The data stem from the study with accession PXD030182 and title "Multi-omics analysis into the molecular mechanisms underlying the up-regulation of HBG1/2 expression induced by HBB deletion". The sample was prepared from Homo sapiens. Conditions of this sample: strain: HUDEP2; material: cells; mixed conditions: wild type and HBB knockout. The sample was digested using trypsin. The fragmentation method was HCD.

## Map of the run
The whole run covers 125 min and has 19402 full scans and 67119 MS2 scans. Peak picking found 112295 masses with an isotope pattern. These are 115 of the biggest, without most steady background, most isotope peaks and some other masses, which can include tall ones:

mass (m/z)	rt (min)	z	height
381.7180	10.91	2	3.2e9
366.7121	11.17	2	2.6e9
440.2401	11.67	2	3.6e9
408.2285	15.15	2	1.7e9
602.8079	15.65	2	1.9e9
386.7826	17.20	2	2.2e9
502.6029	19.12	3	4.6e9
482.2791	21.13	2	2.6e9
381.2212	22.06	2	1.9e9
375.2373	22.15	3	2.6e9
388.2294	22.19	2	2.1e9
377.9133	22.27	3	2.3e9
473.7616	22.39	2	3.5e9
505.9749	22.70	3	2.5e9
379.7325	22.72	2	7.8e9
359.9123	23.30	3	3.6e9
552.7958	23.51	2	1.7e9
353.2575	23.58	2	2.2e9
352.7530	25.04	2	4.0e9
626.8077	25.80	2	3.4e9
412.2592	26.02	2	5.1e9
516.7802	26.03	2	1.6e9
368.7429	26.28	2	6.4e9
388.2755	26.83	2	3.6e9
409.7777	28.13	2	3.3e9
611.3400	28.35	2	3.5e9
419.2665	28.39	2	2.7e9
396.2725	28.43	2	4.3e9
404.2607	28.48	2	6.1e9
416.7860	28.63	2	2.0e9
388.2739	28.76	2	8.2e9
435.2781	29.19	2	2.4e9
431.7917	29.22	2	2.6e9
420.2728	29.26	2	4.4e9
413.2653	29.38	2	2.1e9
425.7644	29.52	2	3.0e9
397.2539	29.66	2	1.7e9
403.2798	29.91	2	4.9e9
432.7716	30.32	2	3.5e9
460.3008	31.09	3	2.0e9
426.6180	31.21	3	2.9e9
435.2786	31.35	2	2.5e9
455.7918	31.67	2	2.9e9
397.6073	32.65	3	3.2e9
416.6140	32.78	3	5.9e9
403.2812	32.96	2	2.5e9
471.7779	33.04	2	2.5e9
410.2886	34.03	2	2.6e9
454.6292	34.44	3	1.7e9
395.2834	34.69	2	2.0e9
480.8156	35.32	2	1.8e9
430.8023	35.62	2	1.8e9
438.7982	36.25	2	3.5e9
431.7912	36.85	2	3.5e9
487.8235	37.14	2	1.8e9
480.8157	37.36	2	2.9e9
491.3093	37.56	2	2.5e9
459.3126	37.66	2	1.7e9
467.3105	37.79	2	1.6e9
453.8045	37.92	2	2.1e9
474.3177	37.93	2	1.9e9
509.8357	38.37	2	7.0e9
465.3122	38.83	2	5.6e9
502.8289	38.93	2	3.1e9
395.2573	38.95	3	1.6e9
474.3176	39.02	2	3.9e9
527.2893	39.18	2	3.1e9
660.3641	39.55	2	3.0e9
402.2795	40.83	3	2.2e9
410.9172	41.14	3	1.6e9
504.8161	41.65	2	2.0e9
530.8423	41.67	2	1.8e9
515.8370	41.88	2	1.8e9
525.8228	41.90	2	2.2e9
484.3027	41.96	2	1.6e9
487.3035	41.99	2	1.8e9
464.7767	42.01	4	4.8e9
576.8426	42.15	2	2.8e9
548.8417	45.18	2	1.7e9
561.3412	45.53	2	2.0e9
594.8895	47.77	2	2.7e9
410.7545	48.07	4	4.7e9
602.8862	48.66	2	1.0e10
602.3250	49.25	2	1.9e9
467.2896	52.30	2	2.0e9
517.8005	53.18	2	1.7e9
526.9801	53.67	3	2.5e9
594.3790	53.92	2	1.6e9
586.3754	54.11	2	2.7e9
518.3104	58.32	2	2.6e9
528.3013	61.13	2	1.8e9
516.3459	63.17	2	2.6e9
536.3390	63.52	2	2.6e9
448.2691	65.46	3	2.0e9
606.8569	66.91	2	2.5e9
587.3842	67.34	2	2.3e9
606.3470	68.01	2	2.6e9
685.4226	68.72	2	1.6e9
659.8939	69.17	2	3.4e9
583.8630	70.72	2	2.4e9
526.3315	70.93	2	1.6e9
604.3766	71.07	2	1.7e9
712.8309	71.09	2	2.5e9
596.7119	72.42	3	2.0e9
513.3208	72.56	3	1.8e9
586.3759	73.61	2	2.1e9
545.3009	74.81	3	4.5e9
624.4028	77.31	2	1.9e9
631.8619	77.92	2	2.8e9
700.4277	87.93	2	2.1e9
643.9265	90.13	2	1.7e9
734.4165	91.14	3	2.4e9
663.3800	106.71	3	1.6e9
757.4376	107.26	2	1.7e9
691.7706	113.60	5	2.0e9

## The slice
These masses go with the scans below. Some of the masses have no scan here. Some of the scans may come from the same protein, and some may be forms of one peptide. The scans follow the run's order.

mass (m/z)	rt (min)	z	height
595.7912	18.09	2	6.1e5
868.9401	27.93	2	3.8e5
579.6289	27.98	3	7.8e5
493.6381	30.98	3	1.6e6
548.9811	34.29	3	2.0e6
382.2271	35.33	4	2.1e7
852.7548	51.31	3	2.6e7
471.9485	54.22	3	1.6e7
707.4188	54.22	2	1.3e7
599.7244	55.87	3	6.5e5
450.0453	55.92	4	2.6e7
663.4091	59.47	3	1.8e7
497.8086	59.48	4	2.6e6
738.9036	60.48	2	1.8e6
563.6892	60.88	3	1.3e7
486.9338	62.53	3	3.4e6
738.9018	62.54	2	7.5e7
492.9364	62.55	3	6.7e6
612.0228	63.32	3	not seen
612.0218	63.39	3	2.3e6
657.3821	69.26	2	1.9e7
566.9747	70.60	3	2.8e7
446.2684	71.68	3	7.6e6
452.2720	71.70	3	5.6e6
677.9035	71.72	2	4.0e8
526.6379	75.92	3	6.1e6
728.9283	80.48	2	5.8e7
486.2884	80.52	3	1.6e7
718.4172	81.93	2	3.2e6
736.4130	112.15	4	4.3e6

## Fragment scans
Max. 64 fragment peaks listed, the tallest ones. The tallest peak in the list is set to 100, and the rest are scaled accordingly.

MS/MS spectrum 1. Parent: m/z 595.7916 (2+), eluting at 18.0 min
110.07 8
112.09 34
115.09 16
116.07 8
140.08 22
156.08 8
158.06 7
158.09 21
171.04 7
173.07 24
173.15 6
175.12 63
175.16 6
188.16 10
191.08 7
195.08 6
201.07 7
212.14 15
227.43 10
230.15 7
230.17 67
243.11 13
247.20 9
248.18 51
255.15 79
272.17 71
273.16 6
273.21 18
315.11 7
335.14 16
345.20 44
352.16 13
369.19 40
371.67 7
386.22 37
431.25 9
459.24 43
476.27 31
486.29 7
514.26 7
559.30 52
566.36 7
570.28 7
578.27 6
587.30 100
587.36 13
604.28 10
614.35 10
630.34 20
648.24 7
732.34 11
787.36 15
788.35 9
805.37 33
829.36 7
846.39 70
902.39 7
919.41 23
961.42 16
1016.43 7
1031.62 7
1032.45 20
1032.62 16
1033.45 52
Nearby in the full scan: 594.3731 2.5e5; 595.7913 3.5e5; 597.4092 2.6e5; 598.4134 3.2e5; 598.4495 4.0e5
Possible identities:
1. (tmt)-DNQW(diox)NPR	0.90
Fragment matches:
Imm-R-17: 112.09
y1-17: 158.09
y1: 175.12
intact tag: 230.17
internal NQ: 243.11
y2-17: 255.15
y2: 272.17
b1: 345.20
y3-17: 369.19
y3: 386.22
a2: 431.25
b2: 459.24
a3: 559.30
b3-17: 570.28
b3: 587.30
y4: 604.28
y5: 732.34
b4-18: 787.36
b4: 805.37
y6-17: 829.36
y6: 846.39
b5-17: 902.39
b5: 919.41

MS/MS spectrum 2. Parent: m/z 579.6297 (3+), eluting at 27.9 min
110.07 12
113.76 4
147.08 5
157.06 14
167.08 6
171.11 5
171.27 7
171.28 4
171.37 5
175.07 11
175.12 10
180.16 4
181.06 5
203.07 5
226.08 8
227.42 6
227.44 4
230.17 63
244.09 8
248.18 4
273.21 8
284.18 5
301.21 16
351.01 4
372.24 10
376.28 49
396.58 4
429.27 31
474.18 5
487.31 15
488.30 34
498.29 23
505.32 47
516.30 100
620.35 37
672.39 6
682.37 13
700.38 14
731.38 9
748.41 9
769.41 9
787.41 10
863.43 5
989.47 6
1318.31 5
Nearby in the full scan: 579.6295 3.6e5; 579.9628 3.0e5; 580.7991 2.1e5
Possible identities:
1. (tmt)-AAGSPSSSDQDEK(tmt)	0.99
Fragment matches:
internal SS-28: 147.08
internal SS-18: 157.06
internal SS: 175.07
internal SD: 203.07
intact tag: 230.17
internal DQ: 244.09
a1: 273.21
b1: 301.21
b2: 372.24
y1: 376.28
b3: 429.27
internal PSSSD: 474.18
y2-18: 487.31
a4: 488.30
b4-18: 498.29
y2: 505.32
b4: 516.30
y3: 620.35
a6: 672.39
b6-18: 682.37
b6: 700.38
y4-17: 731.38
y4: 748.41
b7-18: 769.41
b7: 787.41
y5: 863.43
b9: 989.47

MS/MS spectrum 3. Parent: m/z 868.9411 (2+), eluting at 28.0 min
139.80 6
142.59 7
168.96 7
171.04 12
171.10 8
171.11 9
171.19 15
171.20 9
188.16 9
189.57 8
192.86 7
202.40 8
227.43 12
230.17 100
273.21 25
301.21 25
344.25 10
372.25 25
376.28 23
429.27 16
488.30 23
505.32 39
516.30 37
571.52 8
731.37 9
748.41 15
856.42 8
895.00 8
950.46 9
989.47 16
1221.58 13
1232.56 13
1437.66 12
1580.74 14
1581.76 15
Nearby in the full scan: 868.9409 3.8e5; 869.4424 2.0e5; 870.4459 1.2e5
The same neutral mass as scan 2, at another charge and at about the same time. Recurring here: that scan's b1, b2, b3, b4, b9, y1, y2 and y4.
Possible identities:
1. (tmt)-AAGSPSSSDQDEK(tmt)	0.99
Fragment matches:
intact tag: 230.17
a1: 273.21
b1: 301.21
a2: 344.25
b2: 372.25
y1: 376.28
b3: 429.27
a4: 488.30
y2: 505.32
b4: 516.30
y4-17: 731.37
y4: 748.41
y6: 950.46
b9: 989.47
y9: 1221.58
b11: 1232.56

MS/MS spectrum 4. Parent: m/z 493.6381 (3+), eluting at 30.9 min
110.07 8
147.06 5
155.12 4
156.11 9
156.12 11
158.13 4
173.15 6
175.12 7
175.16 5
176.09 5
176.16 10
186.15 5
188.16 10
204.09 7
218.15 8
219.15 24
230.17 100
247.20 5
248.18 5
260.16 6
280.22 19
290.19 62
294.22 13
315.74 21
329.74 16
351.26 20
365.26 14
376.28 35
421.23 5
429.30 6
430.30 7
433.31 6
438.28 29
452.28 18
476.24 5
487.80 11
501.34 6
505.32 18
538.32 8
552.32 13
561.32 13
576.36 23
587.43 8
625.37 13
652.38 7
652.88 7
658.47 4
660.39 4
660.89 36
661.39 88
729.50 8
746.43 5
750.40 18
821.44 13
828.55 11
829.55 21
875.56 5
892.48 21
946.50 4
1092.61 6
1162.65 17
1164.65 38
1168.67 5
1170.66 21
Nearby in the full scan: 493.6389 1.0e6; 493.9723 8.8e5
Possible identities:
1. [+229.1629]-K[+229.1629]AAC[+71.0371]AEK[+229.1629]	0.90
Fragment matches:
intact tag: 230.17
b1^2+: 294.22
b2^2+: 329.74
b3^2+: 365.26
y1: 376.28
b4^2+: 452.28
b5^2+: 487.80
y2: 505.32
b6^2+: 552.32
y3: 576.36
b1: 587.43
b2: 658.47
b3: 729.50
y4: 750.40
y5: 821.44
y6: 892.48

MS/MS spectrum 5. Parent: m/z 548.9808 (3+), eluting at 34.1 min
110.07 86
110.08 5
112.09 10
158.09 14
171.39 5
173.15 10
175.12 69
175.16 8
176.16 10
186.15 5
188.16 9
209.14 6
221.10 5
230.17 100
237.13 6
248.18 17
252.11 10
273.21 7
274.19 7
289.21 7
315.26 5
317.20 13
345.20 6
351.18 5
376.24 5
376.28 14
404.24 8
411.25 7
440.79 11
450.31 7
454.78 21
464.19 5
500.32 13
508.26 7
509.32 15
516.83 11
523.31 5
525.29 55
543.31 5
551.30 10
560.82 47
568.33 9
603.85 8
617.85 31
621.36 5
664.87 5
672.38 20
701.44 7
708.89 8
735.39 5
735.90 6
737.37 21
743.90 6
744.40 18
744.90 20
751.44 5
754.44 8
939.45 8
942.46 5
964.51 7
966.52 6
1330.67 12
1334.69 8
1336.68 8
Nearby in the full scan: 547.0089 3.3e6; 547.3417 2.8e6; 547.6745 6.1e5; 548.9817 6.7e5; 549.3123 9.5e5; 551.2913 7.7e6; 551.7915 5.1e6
Possible identities:
1. (tmt)-SSFK(tmt)PDNHVR	0.99
Fragment matches:
Imm-H: 110.07
Imm-R-17: 112.09
y1-17: 158.09
y1: 175.12
internal HV-28: 209.14
intact tag: 230.17
internal HV: 237.13
internal NH: 252.11
y2: 274.19
a1: 289.21
b1: 317.20
internal NHV: 351.18
a2: 376.24
b2: 404.24
y3: 411.25
b4^2+: 454.78
internal PDNH: 464.19
y4-17: 508.26
a3: 523.31
y4: 525.29
precursor-17^3+: 543.31
b3: 551.30
b6^2+: 560.82
b7^2+: 617.85
y8^2+: 621.36
y9^2+: 664.87
y6: 737.37

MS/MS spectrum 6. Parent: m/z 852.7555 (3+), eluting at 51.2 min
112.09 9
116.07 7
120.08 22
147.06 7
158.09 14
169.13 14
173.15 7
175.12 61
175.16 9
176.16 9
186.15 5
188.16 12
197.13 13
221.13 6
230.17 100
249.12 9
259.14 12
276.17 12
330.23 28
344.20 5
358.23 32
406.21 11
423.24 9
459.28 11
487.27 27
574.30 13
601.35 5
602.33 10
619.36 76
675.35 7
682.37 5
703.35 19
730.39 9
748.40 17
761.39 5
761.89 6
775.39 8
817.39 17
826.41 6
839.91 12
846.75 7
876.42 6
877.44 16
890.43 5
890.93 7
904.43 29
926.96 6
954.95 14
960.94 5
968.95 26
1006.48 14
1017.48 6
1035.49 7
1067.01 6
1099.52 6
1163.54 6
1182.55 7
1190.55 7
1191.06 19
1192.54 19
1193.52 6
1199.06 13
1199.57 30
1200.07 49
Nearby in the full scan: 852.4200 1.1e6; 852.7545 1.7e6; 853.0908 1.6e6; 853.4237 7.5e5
Possible identities:
1. [+229.1629]-QESENSC[+71.0371]NK[+229.1629]EEEPVFTR via the M+1 peak	0.90
Fragment matches:
Imm-R-17: 112.09
Imm-F: 120.08
y1-17: 158.09
internal PV-28: 169.13
y1: 175.12
internal PV: 197.13
internal FT-28: 221.13
intact tag: 230.17
internal FT: 249.12
y2-17: 259.14
y2: 276.17
a1: 330.23
internal PVF: 344.20
b1: 358.23
y3-17: 406.21
y3: 423.24
a2: 459.28
b2: 487.27
b3: 574.30
y5-18: 601.35
y5-17: 602.33
y5: 619.36
a4: 675.35
y9^2+: 682.37
b4: 703.35
y6-18: 730.39
y6: 748.40
b9^2+: 775.39
b5: 817.39
y11^2+: 826.41
b10^2+: 839.91
precursor-17^3+: 846.75
a6: 876.42
y7: 877.44
b6: 904.43
y13^2+: 926.96
b12^2+: 968.95
y8: 1006.48
b13^2+: 1017.48
b14^2+: 1067.01
y16^2+: 1099.52

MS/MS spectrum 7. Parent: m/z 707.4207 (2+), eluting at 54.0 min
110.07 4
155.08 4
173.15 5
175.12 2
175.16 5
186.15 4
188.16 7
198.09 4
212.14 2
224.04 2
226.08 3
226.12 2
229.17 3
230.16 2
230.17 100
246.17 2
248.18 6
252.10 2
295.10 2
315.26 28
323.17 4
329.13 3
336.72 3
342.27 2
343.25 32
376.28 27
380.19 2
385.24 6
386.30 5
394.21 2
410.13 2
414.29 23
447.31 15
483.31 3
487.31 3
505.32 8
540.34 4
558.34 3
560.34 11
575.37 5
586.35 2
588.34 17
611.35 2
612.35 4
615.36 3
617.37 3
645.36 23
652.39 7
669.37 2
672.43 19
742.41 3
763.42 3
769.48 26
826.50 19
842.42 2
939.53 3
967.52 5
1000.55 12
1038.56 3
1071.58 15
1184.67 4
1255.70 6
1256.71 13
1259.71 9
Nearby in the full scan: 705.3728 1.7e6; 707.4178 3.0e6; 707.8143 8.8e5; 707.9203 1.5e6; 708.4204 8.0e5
Possible identities:
1. [+229.1629]-IAC[+71.0371]GPPQAK[+229.1629]	0.90
Fragment matches:
internal GP: 155.08
internal PQ: 226.12
intact tag: 230.17
a1: 315.26
internal PPQ: 323.17
internal C[+71.0371]GP: 329.13
y4^2+: 336.72
b1: 343.25
y1: 376.28
internal GPPQ: 380.19
y5^2+: 385.24
a2: 386.30
internal PPQA: 394.21
b2: 414.29
y2: 447.31
y3-17: 558.34
a3: 560.34
y3: 575.37
b3: 588.34
a4: 617.37
b4: 645.36
y4: 672.43
b5: 742.41
y5: 769.48
y6: 826.50
a7: 939.53
b7: 967.52
y7: 1000.55
b8: 1038.56
y8: 1071.58

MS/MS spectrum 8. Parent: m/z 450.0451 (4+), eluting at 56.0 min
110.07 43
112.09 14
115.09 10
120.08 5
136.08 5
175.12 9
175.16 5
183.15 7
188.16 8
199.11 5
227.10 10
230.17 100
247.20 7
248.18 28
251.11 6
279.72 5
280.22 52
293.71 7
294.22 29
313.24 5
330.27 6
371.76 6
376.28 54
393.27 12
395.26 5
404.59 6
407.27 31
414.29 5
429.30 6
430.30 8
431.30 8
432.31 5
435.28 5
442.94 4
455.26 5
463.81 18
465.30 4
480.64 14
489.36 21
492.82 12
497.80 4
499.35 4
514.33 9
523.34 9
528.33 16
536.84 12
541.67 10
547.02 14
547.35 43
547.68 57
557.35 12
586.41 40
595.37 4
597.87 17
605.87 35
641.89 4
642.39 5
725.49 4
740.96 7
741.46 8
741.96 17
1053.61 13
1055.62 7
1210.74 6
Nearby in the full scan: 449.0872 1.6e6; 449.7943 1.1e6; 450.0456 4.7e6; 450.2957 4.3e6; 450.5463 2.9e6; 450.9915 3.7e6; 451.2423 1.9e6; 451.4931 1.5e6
Possible identities:
1. (tmt)-K(tmt)PELERPIK(tmt)	0.99
Fragment matches:
Imm-R-17: 112.09
intact tag: 230.17
y3^2+: 293.71
b1^2+: 294.22
y4^2+: 371.76
y1: 376.28
b6^3+: 404.59
b3^2+: 407.27
b4^2+: 463.81
y2: 489.36
y6^2+: 492.82
b5^2+: 528.33
y7^2+: 557.35
y3: 586.41
b6-17^2+: 597.87
y8^2+: 605.87
y4-17: 725.49
y8: 1210.74

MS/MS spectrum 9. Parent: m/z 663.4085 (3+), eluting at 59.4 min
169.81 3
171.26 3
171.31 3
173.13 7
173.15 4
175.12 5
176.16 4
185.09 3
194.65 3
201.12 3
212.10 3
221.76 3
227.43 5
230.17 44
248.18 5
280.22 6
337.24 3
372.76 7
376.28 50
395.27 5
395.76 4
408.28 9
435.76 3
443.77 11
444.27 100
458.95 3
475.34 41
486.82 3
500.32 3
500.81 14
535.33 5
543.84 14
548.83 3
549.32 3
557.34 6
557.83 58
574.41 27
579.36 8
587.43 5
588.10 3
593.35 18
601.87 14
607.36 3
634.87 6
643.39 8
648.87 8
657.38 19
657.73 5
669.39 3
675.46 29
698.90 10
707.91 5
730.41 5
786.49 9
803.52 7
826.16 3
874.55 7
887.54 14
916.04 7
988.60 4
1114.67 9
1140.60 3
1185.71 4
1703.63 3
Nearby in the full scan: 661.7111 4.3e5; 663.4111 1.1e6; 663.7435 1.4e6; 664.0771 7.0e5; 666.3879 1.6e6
Possible identities:
1. (tmt)-K(tmt)NADLNAQTVVK(tmt)	0.99
Fragment matches:
internal TV-28: 173.13
internal TV: 201.12
intact tag: 230.17
y1: 376.28
b4-17^2+: 435.76
b4^2+: 444.27
y2: 475.34
b5^2+: 500.81
b6-18^2+: 548.83
b6-17^2+: 549.32
b6^2+: 557.83
y3: 574.41
b1: 587.43
b7^2+: 593.35
b8-17^2+: 648.87
b8^2+: 657.38
precursor-17^3+: 657.73
y4: 675.46
b9-18^2+: 698.90
b9^2+: 707.91
y5-17: 786.49
y5: 803.52
y6: 874.55
b4: 887.54
y7: 988.60
b6: 1114.67
b7: 1185.71

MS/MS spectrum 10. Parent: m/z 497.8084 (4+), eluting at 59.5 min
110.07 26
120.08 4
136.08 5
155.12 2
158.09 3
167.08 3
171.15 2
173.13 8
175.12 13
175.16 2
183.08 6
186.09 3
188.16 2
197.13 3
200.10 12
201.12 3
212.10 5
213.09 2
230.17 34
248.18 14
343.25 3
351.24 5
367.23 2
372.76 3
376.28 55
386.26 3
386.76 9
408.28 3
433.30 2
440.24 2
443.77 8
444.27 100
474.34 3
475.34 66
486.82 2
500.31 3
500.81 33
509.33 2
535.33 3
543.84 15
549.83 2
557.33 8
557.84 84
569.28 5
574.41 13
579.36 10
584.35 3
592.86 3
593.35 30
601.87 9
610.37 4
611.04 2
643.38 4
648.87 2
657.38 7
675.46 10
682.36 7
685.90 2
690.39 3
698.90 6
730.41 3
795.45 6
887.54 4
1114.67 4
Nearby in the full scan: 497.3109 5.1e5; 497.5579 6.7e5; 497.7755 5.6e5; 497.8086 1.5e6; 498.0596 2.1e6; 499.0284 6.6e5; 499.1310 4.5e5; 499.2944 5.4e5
The same neutral mass as scan 9, in a different charge state and at about the same time. The peaks in common include that scan's b6, b6^2+, b7^2+, b8^2+, y1, y2, y3 and y4.
Possible identities:
1. (tmt)-K(tmt)NADLNAQTVVK(tmt)	0.99
Fragment matches:
internal NA-28: 158.09
internal TV-28: 173.13
internal NA: 186.09
internal AQ: 200.10
internal TV: 201.12
intact tag: 230.17
b2^2+: 351.24
y1: 376.28
b3^2+: 386.76
b4^2+: 444.27
y2: 475.34
b5^2+: 500.81
b6^2+: 557.84
y3: 574.41
b7-18^2+: 584.35
b7^2+: 593.35
b8-17^2+: 648.87
b8^2+: 657.38
y4: 675.46
b9-18^2+: 698.90
b4: 887.54
b6: 1114.67

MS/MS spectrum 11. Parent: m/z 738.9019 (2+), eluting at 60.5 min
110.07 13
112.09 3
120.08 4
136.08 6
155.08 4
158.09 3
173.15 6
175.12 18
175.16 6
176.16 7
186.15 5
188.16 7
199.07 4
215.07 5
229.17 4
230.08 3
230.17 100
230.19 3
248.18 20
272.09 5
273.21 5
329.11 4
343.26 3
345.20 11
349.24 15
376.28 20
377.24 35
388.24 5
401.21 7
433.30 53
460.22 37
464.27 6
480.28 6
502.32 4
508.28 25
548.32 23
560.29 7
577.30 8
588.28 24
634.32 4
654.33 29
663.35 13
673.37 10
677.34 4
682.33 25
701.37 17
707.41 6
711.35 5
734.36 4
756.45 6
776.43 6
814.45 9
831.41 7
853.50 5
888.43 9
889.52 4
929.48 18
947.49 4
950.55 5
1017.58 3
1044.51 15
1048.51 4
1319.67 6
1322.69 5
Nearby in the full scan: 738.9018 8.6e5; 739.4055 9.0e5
Possible identities:
1. (tmt)-DDQLLDDGK(tmt)	0.99
Fragment matches:
intact tag: 230.17
b1: 345.20
y1: 376.28
y2: 433.30
b2: 460.22
y3: 548.32
a3: 560.29
b3: 588.28
y4: 663.35
a4: 673.37
b4: 701.37
y5: 776.43
b5: 814.45
y6: 889.52
b6: 929.48
y7: 1017.58
b7: 1044.51

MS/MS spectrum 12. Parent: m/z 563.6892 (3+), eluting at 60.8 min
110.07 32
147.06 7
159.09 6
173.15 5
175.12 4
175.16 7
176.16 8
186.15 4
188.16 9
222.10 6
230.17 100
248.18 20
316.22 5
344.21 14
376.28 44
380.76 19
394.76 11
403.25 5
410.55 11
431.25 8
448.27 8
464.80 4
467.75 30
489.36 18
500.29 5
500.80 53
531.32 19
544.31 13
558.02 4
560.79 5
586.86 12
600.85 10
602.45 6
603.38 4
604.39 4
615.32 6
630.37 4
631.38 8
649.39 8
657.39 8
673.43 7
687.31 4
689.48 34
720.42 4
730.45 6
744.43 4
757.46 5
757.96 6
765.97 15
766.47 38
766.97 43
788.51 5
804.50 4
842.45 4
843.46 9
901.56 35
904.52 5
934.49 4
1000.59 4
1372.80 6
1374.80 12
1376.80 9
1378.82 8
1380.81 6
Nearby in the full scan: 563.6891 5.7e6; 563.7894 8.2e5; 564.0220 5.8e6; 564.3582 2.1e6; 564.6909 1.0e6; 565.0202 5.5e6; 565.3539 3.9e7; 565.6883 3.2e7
Possible identities:
1. (tmt)-NSK(tmt)PDSLLK(tmt)	0.99
Fragment matches:
intact tag: 230.17
a1: 316.22
b1: 344.21
y1: 376.28
b3^2+: 394.76
a2: 403.25
b2: 431.25
y2: 489.36
b5^2+: 500.80
b6^2+: 544.31
precursor-17^3+: 558.02
b7^2+: 600.85
y3: 602.45
b8^2+: 657.39
y8^2+: 673.43
y4: 689.48
b3: 788.51
y5: 804.50
y6: 901.56
b5: 1000.59

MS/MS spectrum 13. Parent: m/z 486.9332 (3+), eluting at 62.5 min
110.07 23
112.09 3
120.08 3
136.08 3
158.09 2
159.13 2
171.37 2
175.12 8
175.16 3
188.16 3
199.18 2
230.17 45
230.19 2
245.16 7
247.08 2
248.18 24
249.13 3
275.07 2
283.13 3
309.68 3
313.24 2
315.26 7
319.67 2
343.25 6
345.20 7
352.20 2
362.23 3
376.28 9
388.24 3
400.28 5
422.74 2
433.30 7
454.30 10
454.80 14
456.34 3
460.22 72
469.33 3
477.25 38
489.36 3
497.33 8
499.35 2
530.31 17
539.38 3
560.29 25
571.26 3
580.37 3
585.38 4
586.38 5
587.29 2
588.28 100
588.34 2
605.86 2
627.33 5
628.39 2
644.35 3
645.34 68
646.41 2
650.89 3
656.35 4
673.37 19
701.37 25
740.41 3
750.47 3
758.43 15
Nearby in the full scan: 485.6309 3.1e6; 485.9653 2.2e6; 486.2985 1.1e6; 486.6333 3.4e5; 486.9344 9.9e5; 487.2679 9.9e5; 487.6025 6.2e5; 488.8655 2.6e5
Compared with scan 11, this peptide measures about 18.01 Da lighter. Shared peaks include that scan's b1, b2, b3, b4, y1 and y2. Shifted by that mass: scan 11's y3 to 530.31, y4 to 645.34, y5 to 758.43.
Possible identities:
1. (tmt)-DDQLLDD(-h2o)GK(tmt)	0.85
2. something else	0.15
Fragment matches:
intact tag: 230.17
b1: 345.20
y1: 376.28
y2: 433.30
b2: 460.22
y3: 530.31
a3: 560.29
b3-17: 571.26
b3: 588.28
y4-18: 627.33
y4: 645.34
a4: 673.37
b4: 701.37
y5-18: 740.41
y5: 758.43

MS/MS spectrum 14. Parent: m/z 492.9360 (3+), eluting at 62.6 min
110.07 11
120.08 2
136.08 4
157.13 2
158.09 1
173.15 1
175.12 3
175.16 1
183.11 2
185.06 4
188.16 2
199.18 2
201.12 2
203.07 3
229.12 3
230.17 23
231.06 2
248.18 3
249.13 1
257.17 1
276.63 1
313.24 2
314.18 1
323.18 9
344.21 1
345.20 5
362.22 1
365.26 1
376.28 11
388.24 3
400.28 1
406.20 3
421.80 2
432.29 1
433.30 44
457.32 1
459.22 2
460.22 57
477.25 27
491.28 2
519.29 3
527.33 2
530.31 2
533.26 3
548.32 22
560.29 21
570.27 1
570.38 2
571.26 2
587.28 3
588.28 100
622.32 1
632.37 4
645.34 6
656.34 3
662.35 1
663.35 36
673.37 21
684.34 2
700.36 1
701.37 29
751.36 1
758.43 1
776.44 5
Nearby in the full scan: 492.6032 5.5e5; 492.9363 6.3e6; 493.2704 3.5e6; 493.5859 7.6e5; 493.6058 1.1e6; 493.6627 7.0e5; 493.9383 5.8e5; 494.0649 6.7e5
The same neutral mass as scan 11, in a different charge state, but 2 min later. The peaks in common include that scan's b2, b3, b4, y1, y2, y3, y4 and y5.
Possible identities:
1. (tmt)-DDQLLDDGK(tmt)	0.99
Fragment matches:
internal LD-28: 201.12
internal DD-28: 203.07
internal LD: 229.12
intact tag: 230.17
internal DD: 231.06
b1: 345.20
y1: 376.28
y2: 433.30
b2: 460.22
y3-18: 530.31
y3: 548.32
a3: 560.29
b3-18: 570.27
b3-17: 571.26
b3: 588.28
y4-18: 645.34
y4: 663.35
a4: 673.37
b4-17: 684.34
b4: 701.37
y5-18: 758.43
y5: 776.44

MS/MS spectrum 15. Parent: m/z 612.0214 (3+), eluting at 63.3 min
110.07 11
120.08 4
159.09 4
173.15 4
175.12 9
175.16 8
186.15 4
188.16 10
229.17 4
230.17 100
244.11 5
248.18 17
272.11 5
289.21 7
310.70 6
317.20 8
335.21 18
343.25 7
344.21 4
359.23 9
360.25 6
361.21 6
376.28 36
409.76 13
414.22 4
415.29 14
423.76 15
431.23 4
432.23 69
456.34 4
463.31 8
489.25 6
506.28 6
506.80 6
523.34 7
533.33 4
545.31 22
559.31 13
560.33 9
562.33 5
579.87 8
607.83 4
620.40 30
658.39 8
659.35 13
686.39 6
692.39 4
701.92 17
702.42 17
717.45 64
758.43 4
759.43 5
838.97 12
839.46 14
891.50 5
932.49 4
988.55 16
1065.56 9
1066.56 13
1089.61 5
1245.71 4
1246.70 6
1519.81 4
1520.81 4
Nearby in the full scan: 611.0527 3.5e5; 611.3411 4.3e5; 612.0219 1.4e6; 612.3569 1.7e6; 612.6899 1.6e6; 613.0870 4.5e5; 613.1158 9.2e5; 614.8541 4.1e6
Possible identities:
1. [+229.1629]-SDGK[+229.1629]PC[+71.0371]PPFK[+229.1629]	0.90
Fragment matches:
Imm-F: 120.08
intact tag: 230.17
internal PC[+71.0371]-28: 244.11
internal PC[+71.0371]: 272.11
a1: 289.21
y3^2+: 310.70
b1: 317.20
y4^2+: 359.23
y1: 376.28
b2-18: 414.22
internal GK[+229.1629]: 415.29
b4^2+: 423.76
b2: 432.23
b3: 489.25
y2: 523.34
b6^2+: 559.31
b7^2+: 607.83
y3: 620.40
internal GK[+229.1629]PC[+71.0371]: 686.39
y8^2+: 701.92
y8^2+ iso1: 702.42
y4: 717.45
y9^2+: 759.43
y5: 891.50
y6: 988.55

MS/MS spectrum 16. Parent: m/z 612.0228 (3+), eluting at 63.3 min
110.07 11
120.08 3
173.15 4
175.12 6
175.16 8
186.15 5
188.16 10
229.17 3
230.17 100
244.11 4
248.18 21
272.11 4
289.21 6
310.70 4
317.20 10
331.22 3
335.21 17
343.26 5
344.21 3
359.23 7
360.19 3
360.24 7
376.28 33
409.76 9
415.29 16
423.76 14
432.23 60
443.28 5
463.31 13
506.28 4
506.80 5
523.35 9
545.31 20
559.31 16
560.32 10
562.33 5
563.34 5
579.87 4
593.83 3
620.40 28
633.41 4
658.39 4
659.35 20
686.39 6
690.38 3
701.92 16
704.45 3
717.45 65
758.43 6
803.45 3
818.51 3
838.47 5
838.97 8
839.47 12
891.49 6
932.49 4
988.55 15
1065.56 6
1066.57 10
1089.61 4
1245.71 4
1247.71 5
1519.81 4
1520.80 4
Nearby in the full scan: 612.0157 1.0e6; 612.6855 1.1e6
The same precursor as scan 15 and at about the same time. Shared peaks include that scan's y2, y3, y3^2+, y4, y4^2+, y5, y6 and y8^2+.
Possible identities:
1. [+229.1629]-SDGK[+229.1629]PC[+71.0371]PPFK[+229.1629]	0.90
Fragment matches:
Imm-F: 120.08
intact tag: 230.17
internal PC[+71.0371]-28: 244.11
internal PC[+71.0371]: 272.11
a1: 289.21
y3^2+: 310.70
b1: 317.20
y4^2+: 359.23
y1: 376.28
internal GK[+229.1629]: 415.29
b4^2+: 423.76
b2: 432.23
y2: 523.35
b6^2+: 559.31
y3: 620.40
internal GK[+229.1629]PC[+71.0371]: 686.39
y8^2+: 701.92
y4: 717.45
y5: 891.49
y6: 988.55

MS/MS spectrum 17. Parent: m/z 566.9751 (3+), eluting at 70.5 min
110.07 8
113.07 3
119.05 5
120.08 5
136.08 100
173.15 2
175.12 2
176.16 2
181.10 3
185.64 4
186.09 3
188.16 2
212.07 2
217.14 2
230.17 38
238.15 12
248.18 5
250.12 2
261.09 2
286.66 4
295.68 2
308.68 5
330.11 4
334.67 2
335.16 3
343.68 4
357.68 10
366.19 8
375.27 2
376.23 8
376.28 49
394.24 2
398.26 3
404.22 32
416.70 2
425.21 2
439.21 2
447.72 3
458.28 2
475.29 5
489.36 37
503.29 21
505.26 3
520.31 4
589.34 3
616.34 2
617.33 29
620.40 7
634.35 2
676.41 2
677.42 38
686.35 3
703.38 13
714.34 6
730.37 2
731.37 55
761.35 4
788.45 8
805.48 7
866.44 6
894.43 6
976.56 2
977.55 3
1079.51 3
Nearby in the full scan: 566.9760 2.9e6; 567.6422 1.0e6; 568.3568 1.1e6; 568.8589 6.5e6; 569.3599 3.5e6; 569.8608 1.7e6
Possible identities:
1. [+229.1629]-C[+71.0371]VNNYQGMLK[+229.1629]	0.90
Fragment matches:
Imm-Y: 136.08
internal QG: 186.09
intact tag: 230.17
y1: 376.28
b1: 404.22
a2: 475.29
y2: 489.36
b2: 503.29
a3: 589.34
b3: 617.33
y3: 620.40
y4: 677.42
a4: 703.38
b4-17: 714.34
b4: 731.37
y5-17: 788.45
y5: 805.48
a5: 866.44
b5: 894.43
b7: 1079.51

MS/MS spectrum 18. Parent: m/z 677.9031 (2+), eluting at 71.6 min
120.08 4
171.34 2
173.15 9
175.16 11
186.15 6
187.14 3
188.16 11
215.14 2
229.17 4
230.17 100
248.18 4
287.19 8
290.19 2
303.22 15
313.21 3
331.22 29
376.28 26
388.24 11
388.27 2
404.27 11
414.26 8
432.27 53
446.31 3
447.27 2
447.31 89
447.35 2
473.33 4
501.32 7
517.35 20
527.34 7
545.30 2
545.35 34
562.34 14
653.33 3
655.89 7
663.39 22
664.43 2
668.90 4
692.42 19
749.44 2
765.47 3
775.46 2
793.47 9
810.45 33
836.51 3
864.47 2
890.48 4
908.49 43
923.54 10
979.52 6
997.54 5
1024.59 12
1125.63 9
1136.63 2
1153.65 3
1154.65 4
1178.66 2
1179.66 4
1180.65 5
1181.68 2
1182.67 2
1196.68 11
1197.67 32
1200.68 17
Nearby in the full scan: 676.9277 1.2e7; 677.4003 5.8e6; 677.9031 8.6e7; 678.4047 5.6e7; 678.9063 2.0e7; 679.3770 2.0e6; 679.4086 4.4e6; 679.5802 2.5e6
Possible identities:
1. (tmt)-TTIFTDAK(tmt)	0.99
Fragment matches:
Imm-F: 120.08
internal TI-28: 187.14
internal TI: 215.14
intact tag: 230.17
a1: 303.22
b1: 331.22
y1: 376.28
a2: 404.27
b2-18: 414.26
b2: 432.27
y2: 447.31
a3: 517.35
b3-18: 527.34
b3: 545.35
y3: 562.34
y4: 663.39
precursor-18^2+: 668.90
b4: 692.42
a5: 765.47
b5-18: 775.46
b5: 793.47
y5: 810.45
b6-18: 890.48
b6: 908.49
y6: 923.54
b7: 979.52
y7: 1024.59

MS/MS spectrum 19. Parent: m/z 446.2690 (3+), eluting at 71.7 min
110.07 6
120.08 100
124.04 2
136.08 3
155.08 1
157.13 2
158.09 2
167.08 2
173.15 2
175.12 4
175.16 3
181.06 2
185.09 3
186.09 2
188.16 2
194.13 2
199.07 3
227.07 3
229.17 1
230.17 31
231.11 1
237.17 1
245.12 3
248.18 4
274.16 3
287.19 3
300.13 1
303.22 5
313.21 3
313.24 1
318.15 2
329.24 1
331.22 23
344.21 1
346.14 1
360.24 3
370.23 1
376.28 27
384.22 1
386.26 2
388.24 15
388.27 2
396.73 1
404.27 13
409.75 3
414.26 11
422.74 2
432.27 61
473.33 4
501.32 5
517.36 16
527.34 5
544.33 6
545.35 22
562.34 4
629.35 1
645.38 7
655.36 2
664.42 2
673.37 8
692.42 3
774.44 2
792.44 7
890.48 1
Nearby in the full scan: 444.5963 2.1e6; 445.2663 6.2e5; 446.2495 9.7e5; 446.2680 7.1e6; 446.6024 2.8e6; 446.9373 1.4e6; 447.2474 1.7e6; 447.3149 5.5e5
Relative to scan 18, this peptide measures about 18.01 Da lighter. Recurring here: scan 18's b1, b2, b3, b4, y1 and y3. Moved by the same mass: scan 18's b6 to 890.48, y4 to 645.38, y5 to 792.44.
Possible identities:
1. (tmt)-TTIFT(-h2o)DAK(tmt)	0.60
2. (tmt)-TTIFTD(-h2o)AK(tmt)	0.25
Too few site-determining ions to place the modification firmly.
Fragment matches, taking the likeliest candidate:
Imm-F: 120.08
internal T(-h2o)D-18: 181.06
internal T(-h2o)D: 199.07
intact tag: 230.17
internal FT(-h2o): 231.11
a1: 303.22
b1: 331.22
internal FT(-h2o)D: 346.14
y1: 376.28
y5^2+: 396.73
a2: 404.27
b2-18: 414.26
b2: 432.27
a3: 517.36
b3-18: 527.34
y3-18: 544.33
b3: 545.35
y3: 562.34
y4: 645.38
a4: 664.42
b4: 692.42
y5-18: 774.44
y5: 792.44
b6: 890.48

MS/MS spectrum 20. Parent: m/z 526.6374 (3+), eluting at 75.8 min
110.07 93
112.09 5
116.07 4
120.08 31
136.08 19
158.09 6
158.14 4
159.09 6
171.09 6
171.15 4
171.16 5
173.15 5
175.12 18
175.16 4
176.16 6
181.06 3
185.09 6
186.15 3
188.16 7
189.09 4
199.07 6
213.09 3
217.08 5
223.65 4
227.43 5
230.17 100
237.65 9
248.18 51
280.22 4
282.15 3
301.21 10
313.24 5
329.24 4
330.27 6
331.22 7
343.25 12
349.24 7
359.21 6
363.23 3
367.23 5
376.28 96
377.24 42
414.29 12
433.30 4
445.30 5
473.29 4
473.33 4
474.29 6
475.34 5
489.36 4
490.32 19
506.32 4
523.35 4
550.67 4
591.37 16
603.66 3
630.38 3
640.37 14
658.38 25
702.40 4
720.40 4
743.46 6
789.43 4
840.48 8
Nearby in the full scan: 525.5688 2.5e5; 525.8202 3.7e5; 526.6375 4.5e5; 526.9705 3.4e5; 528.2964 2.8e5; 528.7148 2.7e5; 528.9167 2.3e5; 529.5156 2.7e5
Possible identities:
1. (tmt)-FPPSLSETNK(tmt)	0.99
Fragment matches:
Imm-F: 120.08
intact tag: 230.17
internal PPS: 282.15
a1: 349.24
y1: 376.28
b1: 377.24
y2-17: 473.29
b2: 474.29
y2: 490.32
y3: 591.37
a4: 630.38
b4-18: 640.37
b4: 658.38
y4-18: 702.40
y4: 720.40
y5-18: 789.43
b6-18: 840.48

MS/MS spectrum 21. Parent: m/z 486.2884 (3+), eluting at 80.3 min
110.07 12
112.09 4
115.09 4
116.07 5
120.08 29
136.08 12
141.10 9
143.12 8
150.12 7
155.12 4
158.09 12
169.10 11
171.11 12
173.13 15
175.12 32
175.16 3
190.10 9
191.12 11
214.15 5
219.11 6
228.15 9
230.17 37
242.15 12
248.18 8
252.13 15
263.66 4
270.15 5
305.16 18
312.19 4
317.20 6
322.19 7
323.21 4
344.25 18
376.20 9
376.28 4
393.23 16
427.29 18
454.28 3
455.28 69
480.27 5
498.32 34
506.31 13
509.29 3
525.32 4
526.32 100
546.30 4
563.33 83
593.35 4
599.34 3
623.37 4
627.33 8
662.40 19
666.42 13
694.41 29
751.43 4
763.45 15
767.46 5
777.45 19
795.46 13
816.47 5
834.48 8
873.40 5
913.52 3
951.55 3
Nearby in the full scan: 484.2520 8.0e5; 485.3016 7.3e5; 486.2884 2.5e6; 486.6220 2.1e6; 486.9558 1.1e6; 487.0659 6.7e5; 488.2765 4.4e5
Possible identities:
1. (tmt)-PQAPATVGLAFR	0.99
Fragment matches:
Imm-R-17: 112.09
Imm-F: 120.08
internal AP-28: 141.10
internal GL-28: 143.12
y1-17: 158.09
internal AP: 169.10
internal GL: 171.11
y1: 175.12
internal AF-28: 191.12
internal AF: 219.11
intact tag: 230.17
internal GLA: 242.15
internal PAT-18: 252.13
internal PAT: 270.15
y2-17: 305.16
y2: 322.19
y3-17: 376.20
y3: 393.23
a2: 427.29
b2: 455.28
a3: 498.32
y4: 506.31
b3-17: 509.29
b3: 526.32
y5-17: 546.30
y5: 563.33
b4: 623.37
y6: 662.40
a5: 666.42
b5: 694.41
y7: 763.45
a6: 767.46
b6-18: 777.45
b6: 795.46
y8-18: 816.47
y8: 834.48
y9-18: 913.52
b8: 951.55

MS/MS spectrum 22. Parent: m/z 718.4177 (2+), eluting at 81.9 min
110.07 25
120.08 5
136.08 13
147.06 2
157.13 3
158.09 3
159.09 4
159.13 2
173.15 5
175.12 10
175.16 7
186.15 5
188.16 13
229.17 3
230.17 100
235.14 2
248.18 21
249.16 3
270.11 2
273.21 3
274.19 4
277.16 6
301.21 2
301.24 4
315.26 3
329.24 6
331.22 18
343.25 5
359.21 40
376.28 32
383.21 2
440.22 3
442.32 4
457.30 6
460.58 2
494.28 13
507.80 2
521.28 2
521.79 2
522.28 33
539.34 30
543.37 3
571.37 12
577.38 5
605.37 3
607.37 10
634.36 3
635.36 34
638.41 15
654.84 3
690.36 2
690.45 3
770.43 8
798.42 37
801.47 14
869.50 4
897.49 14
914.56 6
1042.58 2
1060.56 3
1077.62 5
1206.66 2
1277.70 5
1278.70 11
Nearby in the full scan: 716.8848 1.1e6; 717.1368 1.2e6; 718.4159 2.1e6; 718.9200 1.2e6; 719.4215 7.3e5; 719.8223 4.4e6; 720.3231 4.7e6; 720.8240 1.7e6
Possible identities:
1. (tmt)-EYLYVYK(tmt)	0.99
Fragment matches:
Imm-Y: 136.08
intact tag: 230.17
internal YL-28: 249.16
internal YL: 277.16
a1: 331.22
b1: 359.21
y1: 376.28
internal YLY: 440.22
a2: 494.28
b2: 522.28
y2: 539.34
a3: 607.37
b3: 635.36
y3: 638.41
a4: 770.43
b4: 798.42
y4: 801.47
a5: 869.50
b5: 897.49
y5: 914.56
b6: 1060.56
y6: 1077.62

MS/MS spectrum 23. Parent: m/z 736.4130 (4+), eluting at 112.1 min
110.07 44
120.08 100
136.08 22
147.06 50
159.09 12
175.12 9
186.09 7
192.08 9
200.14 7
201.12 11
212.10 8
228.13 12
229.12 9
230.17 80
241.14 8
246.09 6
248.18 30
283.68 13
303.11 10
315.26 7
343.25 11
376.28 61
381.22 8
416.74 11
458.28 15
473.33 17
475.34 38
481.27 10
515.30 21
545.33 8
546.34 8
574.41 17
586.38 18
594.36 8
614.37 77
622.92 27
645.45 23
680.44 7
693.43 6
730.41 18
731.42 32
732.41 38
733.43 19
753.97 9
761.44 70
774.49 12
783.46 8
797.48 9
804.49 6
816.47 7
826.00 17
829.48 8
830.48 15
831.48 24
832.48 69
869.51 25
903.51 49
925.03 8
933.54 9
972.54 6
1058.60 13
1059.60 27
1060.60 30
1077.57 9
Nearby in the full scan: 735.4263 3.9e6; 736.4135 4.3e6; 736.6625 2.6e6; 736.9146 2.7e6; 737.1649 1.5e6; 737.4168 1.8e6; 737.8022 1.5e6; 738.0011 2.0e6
Possible identities:
1. [+229.1629]-IDGVFAAC[+71.0371]QSGSFDK[+229.1629]LEAVVK[+229.1629]	0.90
Fragment matches:
Imm-F: 120.08
intact tag: 230.17
internal AC[+71.0371]: 246.09
internal C[+71.0371]Q: 303.11
a1: 315.26
b1: 343.25
y1: 376.28
b2: 458.28
y2: 475.34
b3: 515.30
y3: 574.41
a4: 586.38
b4: 614.37
y7^2+: 622.92
y4: 645.45
y8^2+: 680.44
y9^2+: 753.97
b5: 761.44
y5: 774.49
y10^2+: 797.48
a6: 804.49
y11^2+: 826.00
b6: 832.48
y12^2+: 869.51
b7: 903.51
y13-17^2+: 925.03
y13^2+: 933.54
b8: 1077.57

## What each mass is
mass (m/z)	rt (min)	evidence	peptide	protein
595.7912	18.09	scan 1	(tmt)-DNQW(diox)NPR	PRRC2C
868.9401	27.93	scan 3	(tmt)-AAGSPSSSDQDEK(tmt)	PRRC2C
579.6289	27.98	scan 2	(tmt)-AAGSPSSSDQDEK(tmt)	PRRC2C
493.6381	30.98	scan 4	[+229.1629]-K[+229.1629]AAC[+71.0371]AEK[+229.1629]	PRRC2C
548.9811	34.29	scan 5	(tmt)-SSFK(tmt)PDNHVR	PRRC2C
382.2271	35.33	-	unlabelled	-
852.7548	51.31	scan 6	[+229.1629]-QESENSC[+71.0371]NK[+229.1629]EEEPVFTR via the M+1 peak	PRRC2C
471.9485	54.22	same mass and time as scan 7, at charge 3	[+229.1629]-IAC[+71.0371]GPPQAK[+229.1629]	PRRC2C
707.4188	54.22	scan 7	[+229.1629]-IAC[+71.0371]GPPQAK[+229.1629]	PRRC2C
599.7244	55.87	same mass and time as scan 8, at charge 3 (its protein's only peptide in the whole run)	(tmt)-K(tmt)PELERPIK(tmt)	SLC7A5 (rests on one peptide)
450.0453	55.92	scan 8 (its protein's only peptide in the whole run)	(tmt)-K(tmt)PELERPIK(tmt)	SLC7A5 (rests on one peptide)
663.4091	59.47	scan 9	(tmt)-K(tmt)NADLNAQTVVK(tmt)	PRRC2C
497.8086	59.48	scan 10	(tmt)-K(tmt)NADLNAQTVVK(tmt)	PRRC2C
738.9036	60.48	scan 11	(tmt)-DDQLLDDGK(tmt)	ELOB
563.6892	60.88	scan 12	(tmt)-NSK(tmt)PDSLLK(tmt)	PHF2
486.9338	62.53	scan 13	(tmt)-DDQLLDD(-h2o)GK(tmt)	ELOB
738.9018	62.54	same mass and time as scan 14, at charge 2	(tmt)-DDQLLDDGK(tmt)	ELOB
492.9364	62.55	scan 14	(tmt)-DDQLLDDGK(tmt)	ELOB
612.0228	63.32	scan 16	[+229.1629]-SDGK[+229.1629]PC[+71.0371]PPFK[+229.1629]	RFC4
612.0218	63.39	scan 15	[+229.1629]-SDGK[+229.1629]PC[+71.0371]PPFK[+229.1629]	RFC4
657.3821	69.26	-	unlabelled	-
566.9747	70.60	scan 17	[+229.1629]-C[+71.0371]VNNYQGMLK[+229.1629]	TIPRL
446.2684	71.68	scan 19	(tmt)-TTIFT(-h2o)DAK(tmt) (site uncertain)	ELOB
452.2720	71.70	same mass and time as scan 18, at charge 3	(tmt)-TTIFTDAK(tmt)	ELOB
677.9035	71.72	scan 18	(tmt)-TTIFTDAK(tmt)	ELOB
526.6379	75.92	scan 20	(tmt)-FPPSLSETNK(tmt)	PRRC2C
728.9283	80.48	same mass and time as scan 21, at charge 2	(tmt)-PQAPATVGLAFR	ELOB
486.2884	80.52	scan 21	(tmt)-PQAPATVGLAFR	ELOB
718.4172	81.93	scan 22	(tmt)-EYLYVYK(tmt)	TRAPPC8
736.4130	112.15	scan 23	[+229.1629]-IDGVFAAC[+71.0371]QSGSFDK[+229.1629]LEAVVK[+229.1629]	RFC4

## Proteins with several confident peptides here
- Scans 1, 2, 3, 4, 5, 6, 7, 9, 10 and 20: 8 peptides of Protein PRRC2C (PRRC2C, Q9Y520). These scans cover residues 184-196, 221-229, 267-276, 478-484, 614-630, 1303-1312, 1372-1378 and 1515-1526 of its 2896 residues.
- Scans 11, 13, 14, 18, 19 and 21: 3 peptides of Elongin-B (ELOB, Q15370). These scans cover residues 12-19, 47-55 and 69-80 of its 118 residues.
- Scans 15, 16 and 23: 2 peptides of Replication factor C subunit 4 (RFC4, P35249). These scans cover residues 136-145 and 274-294 of its 363 residues.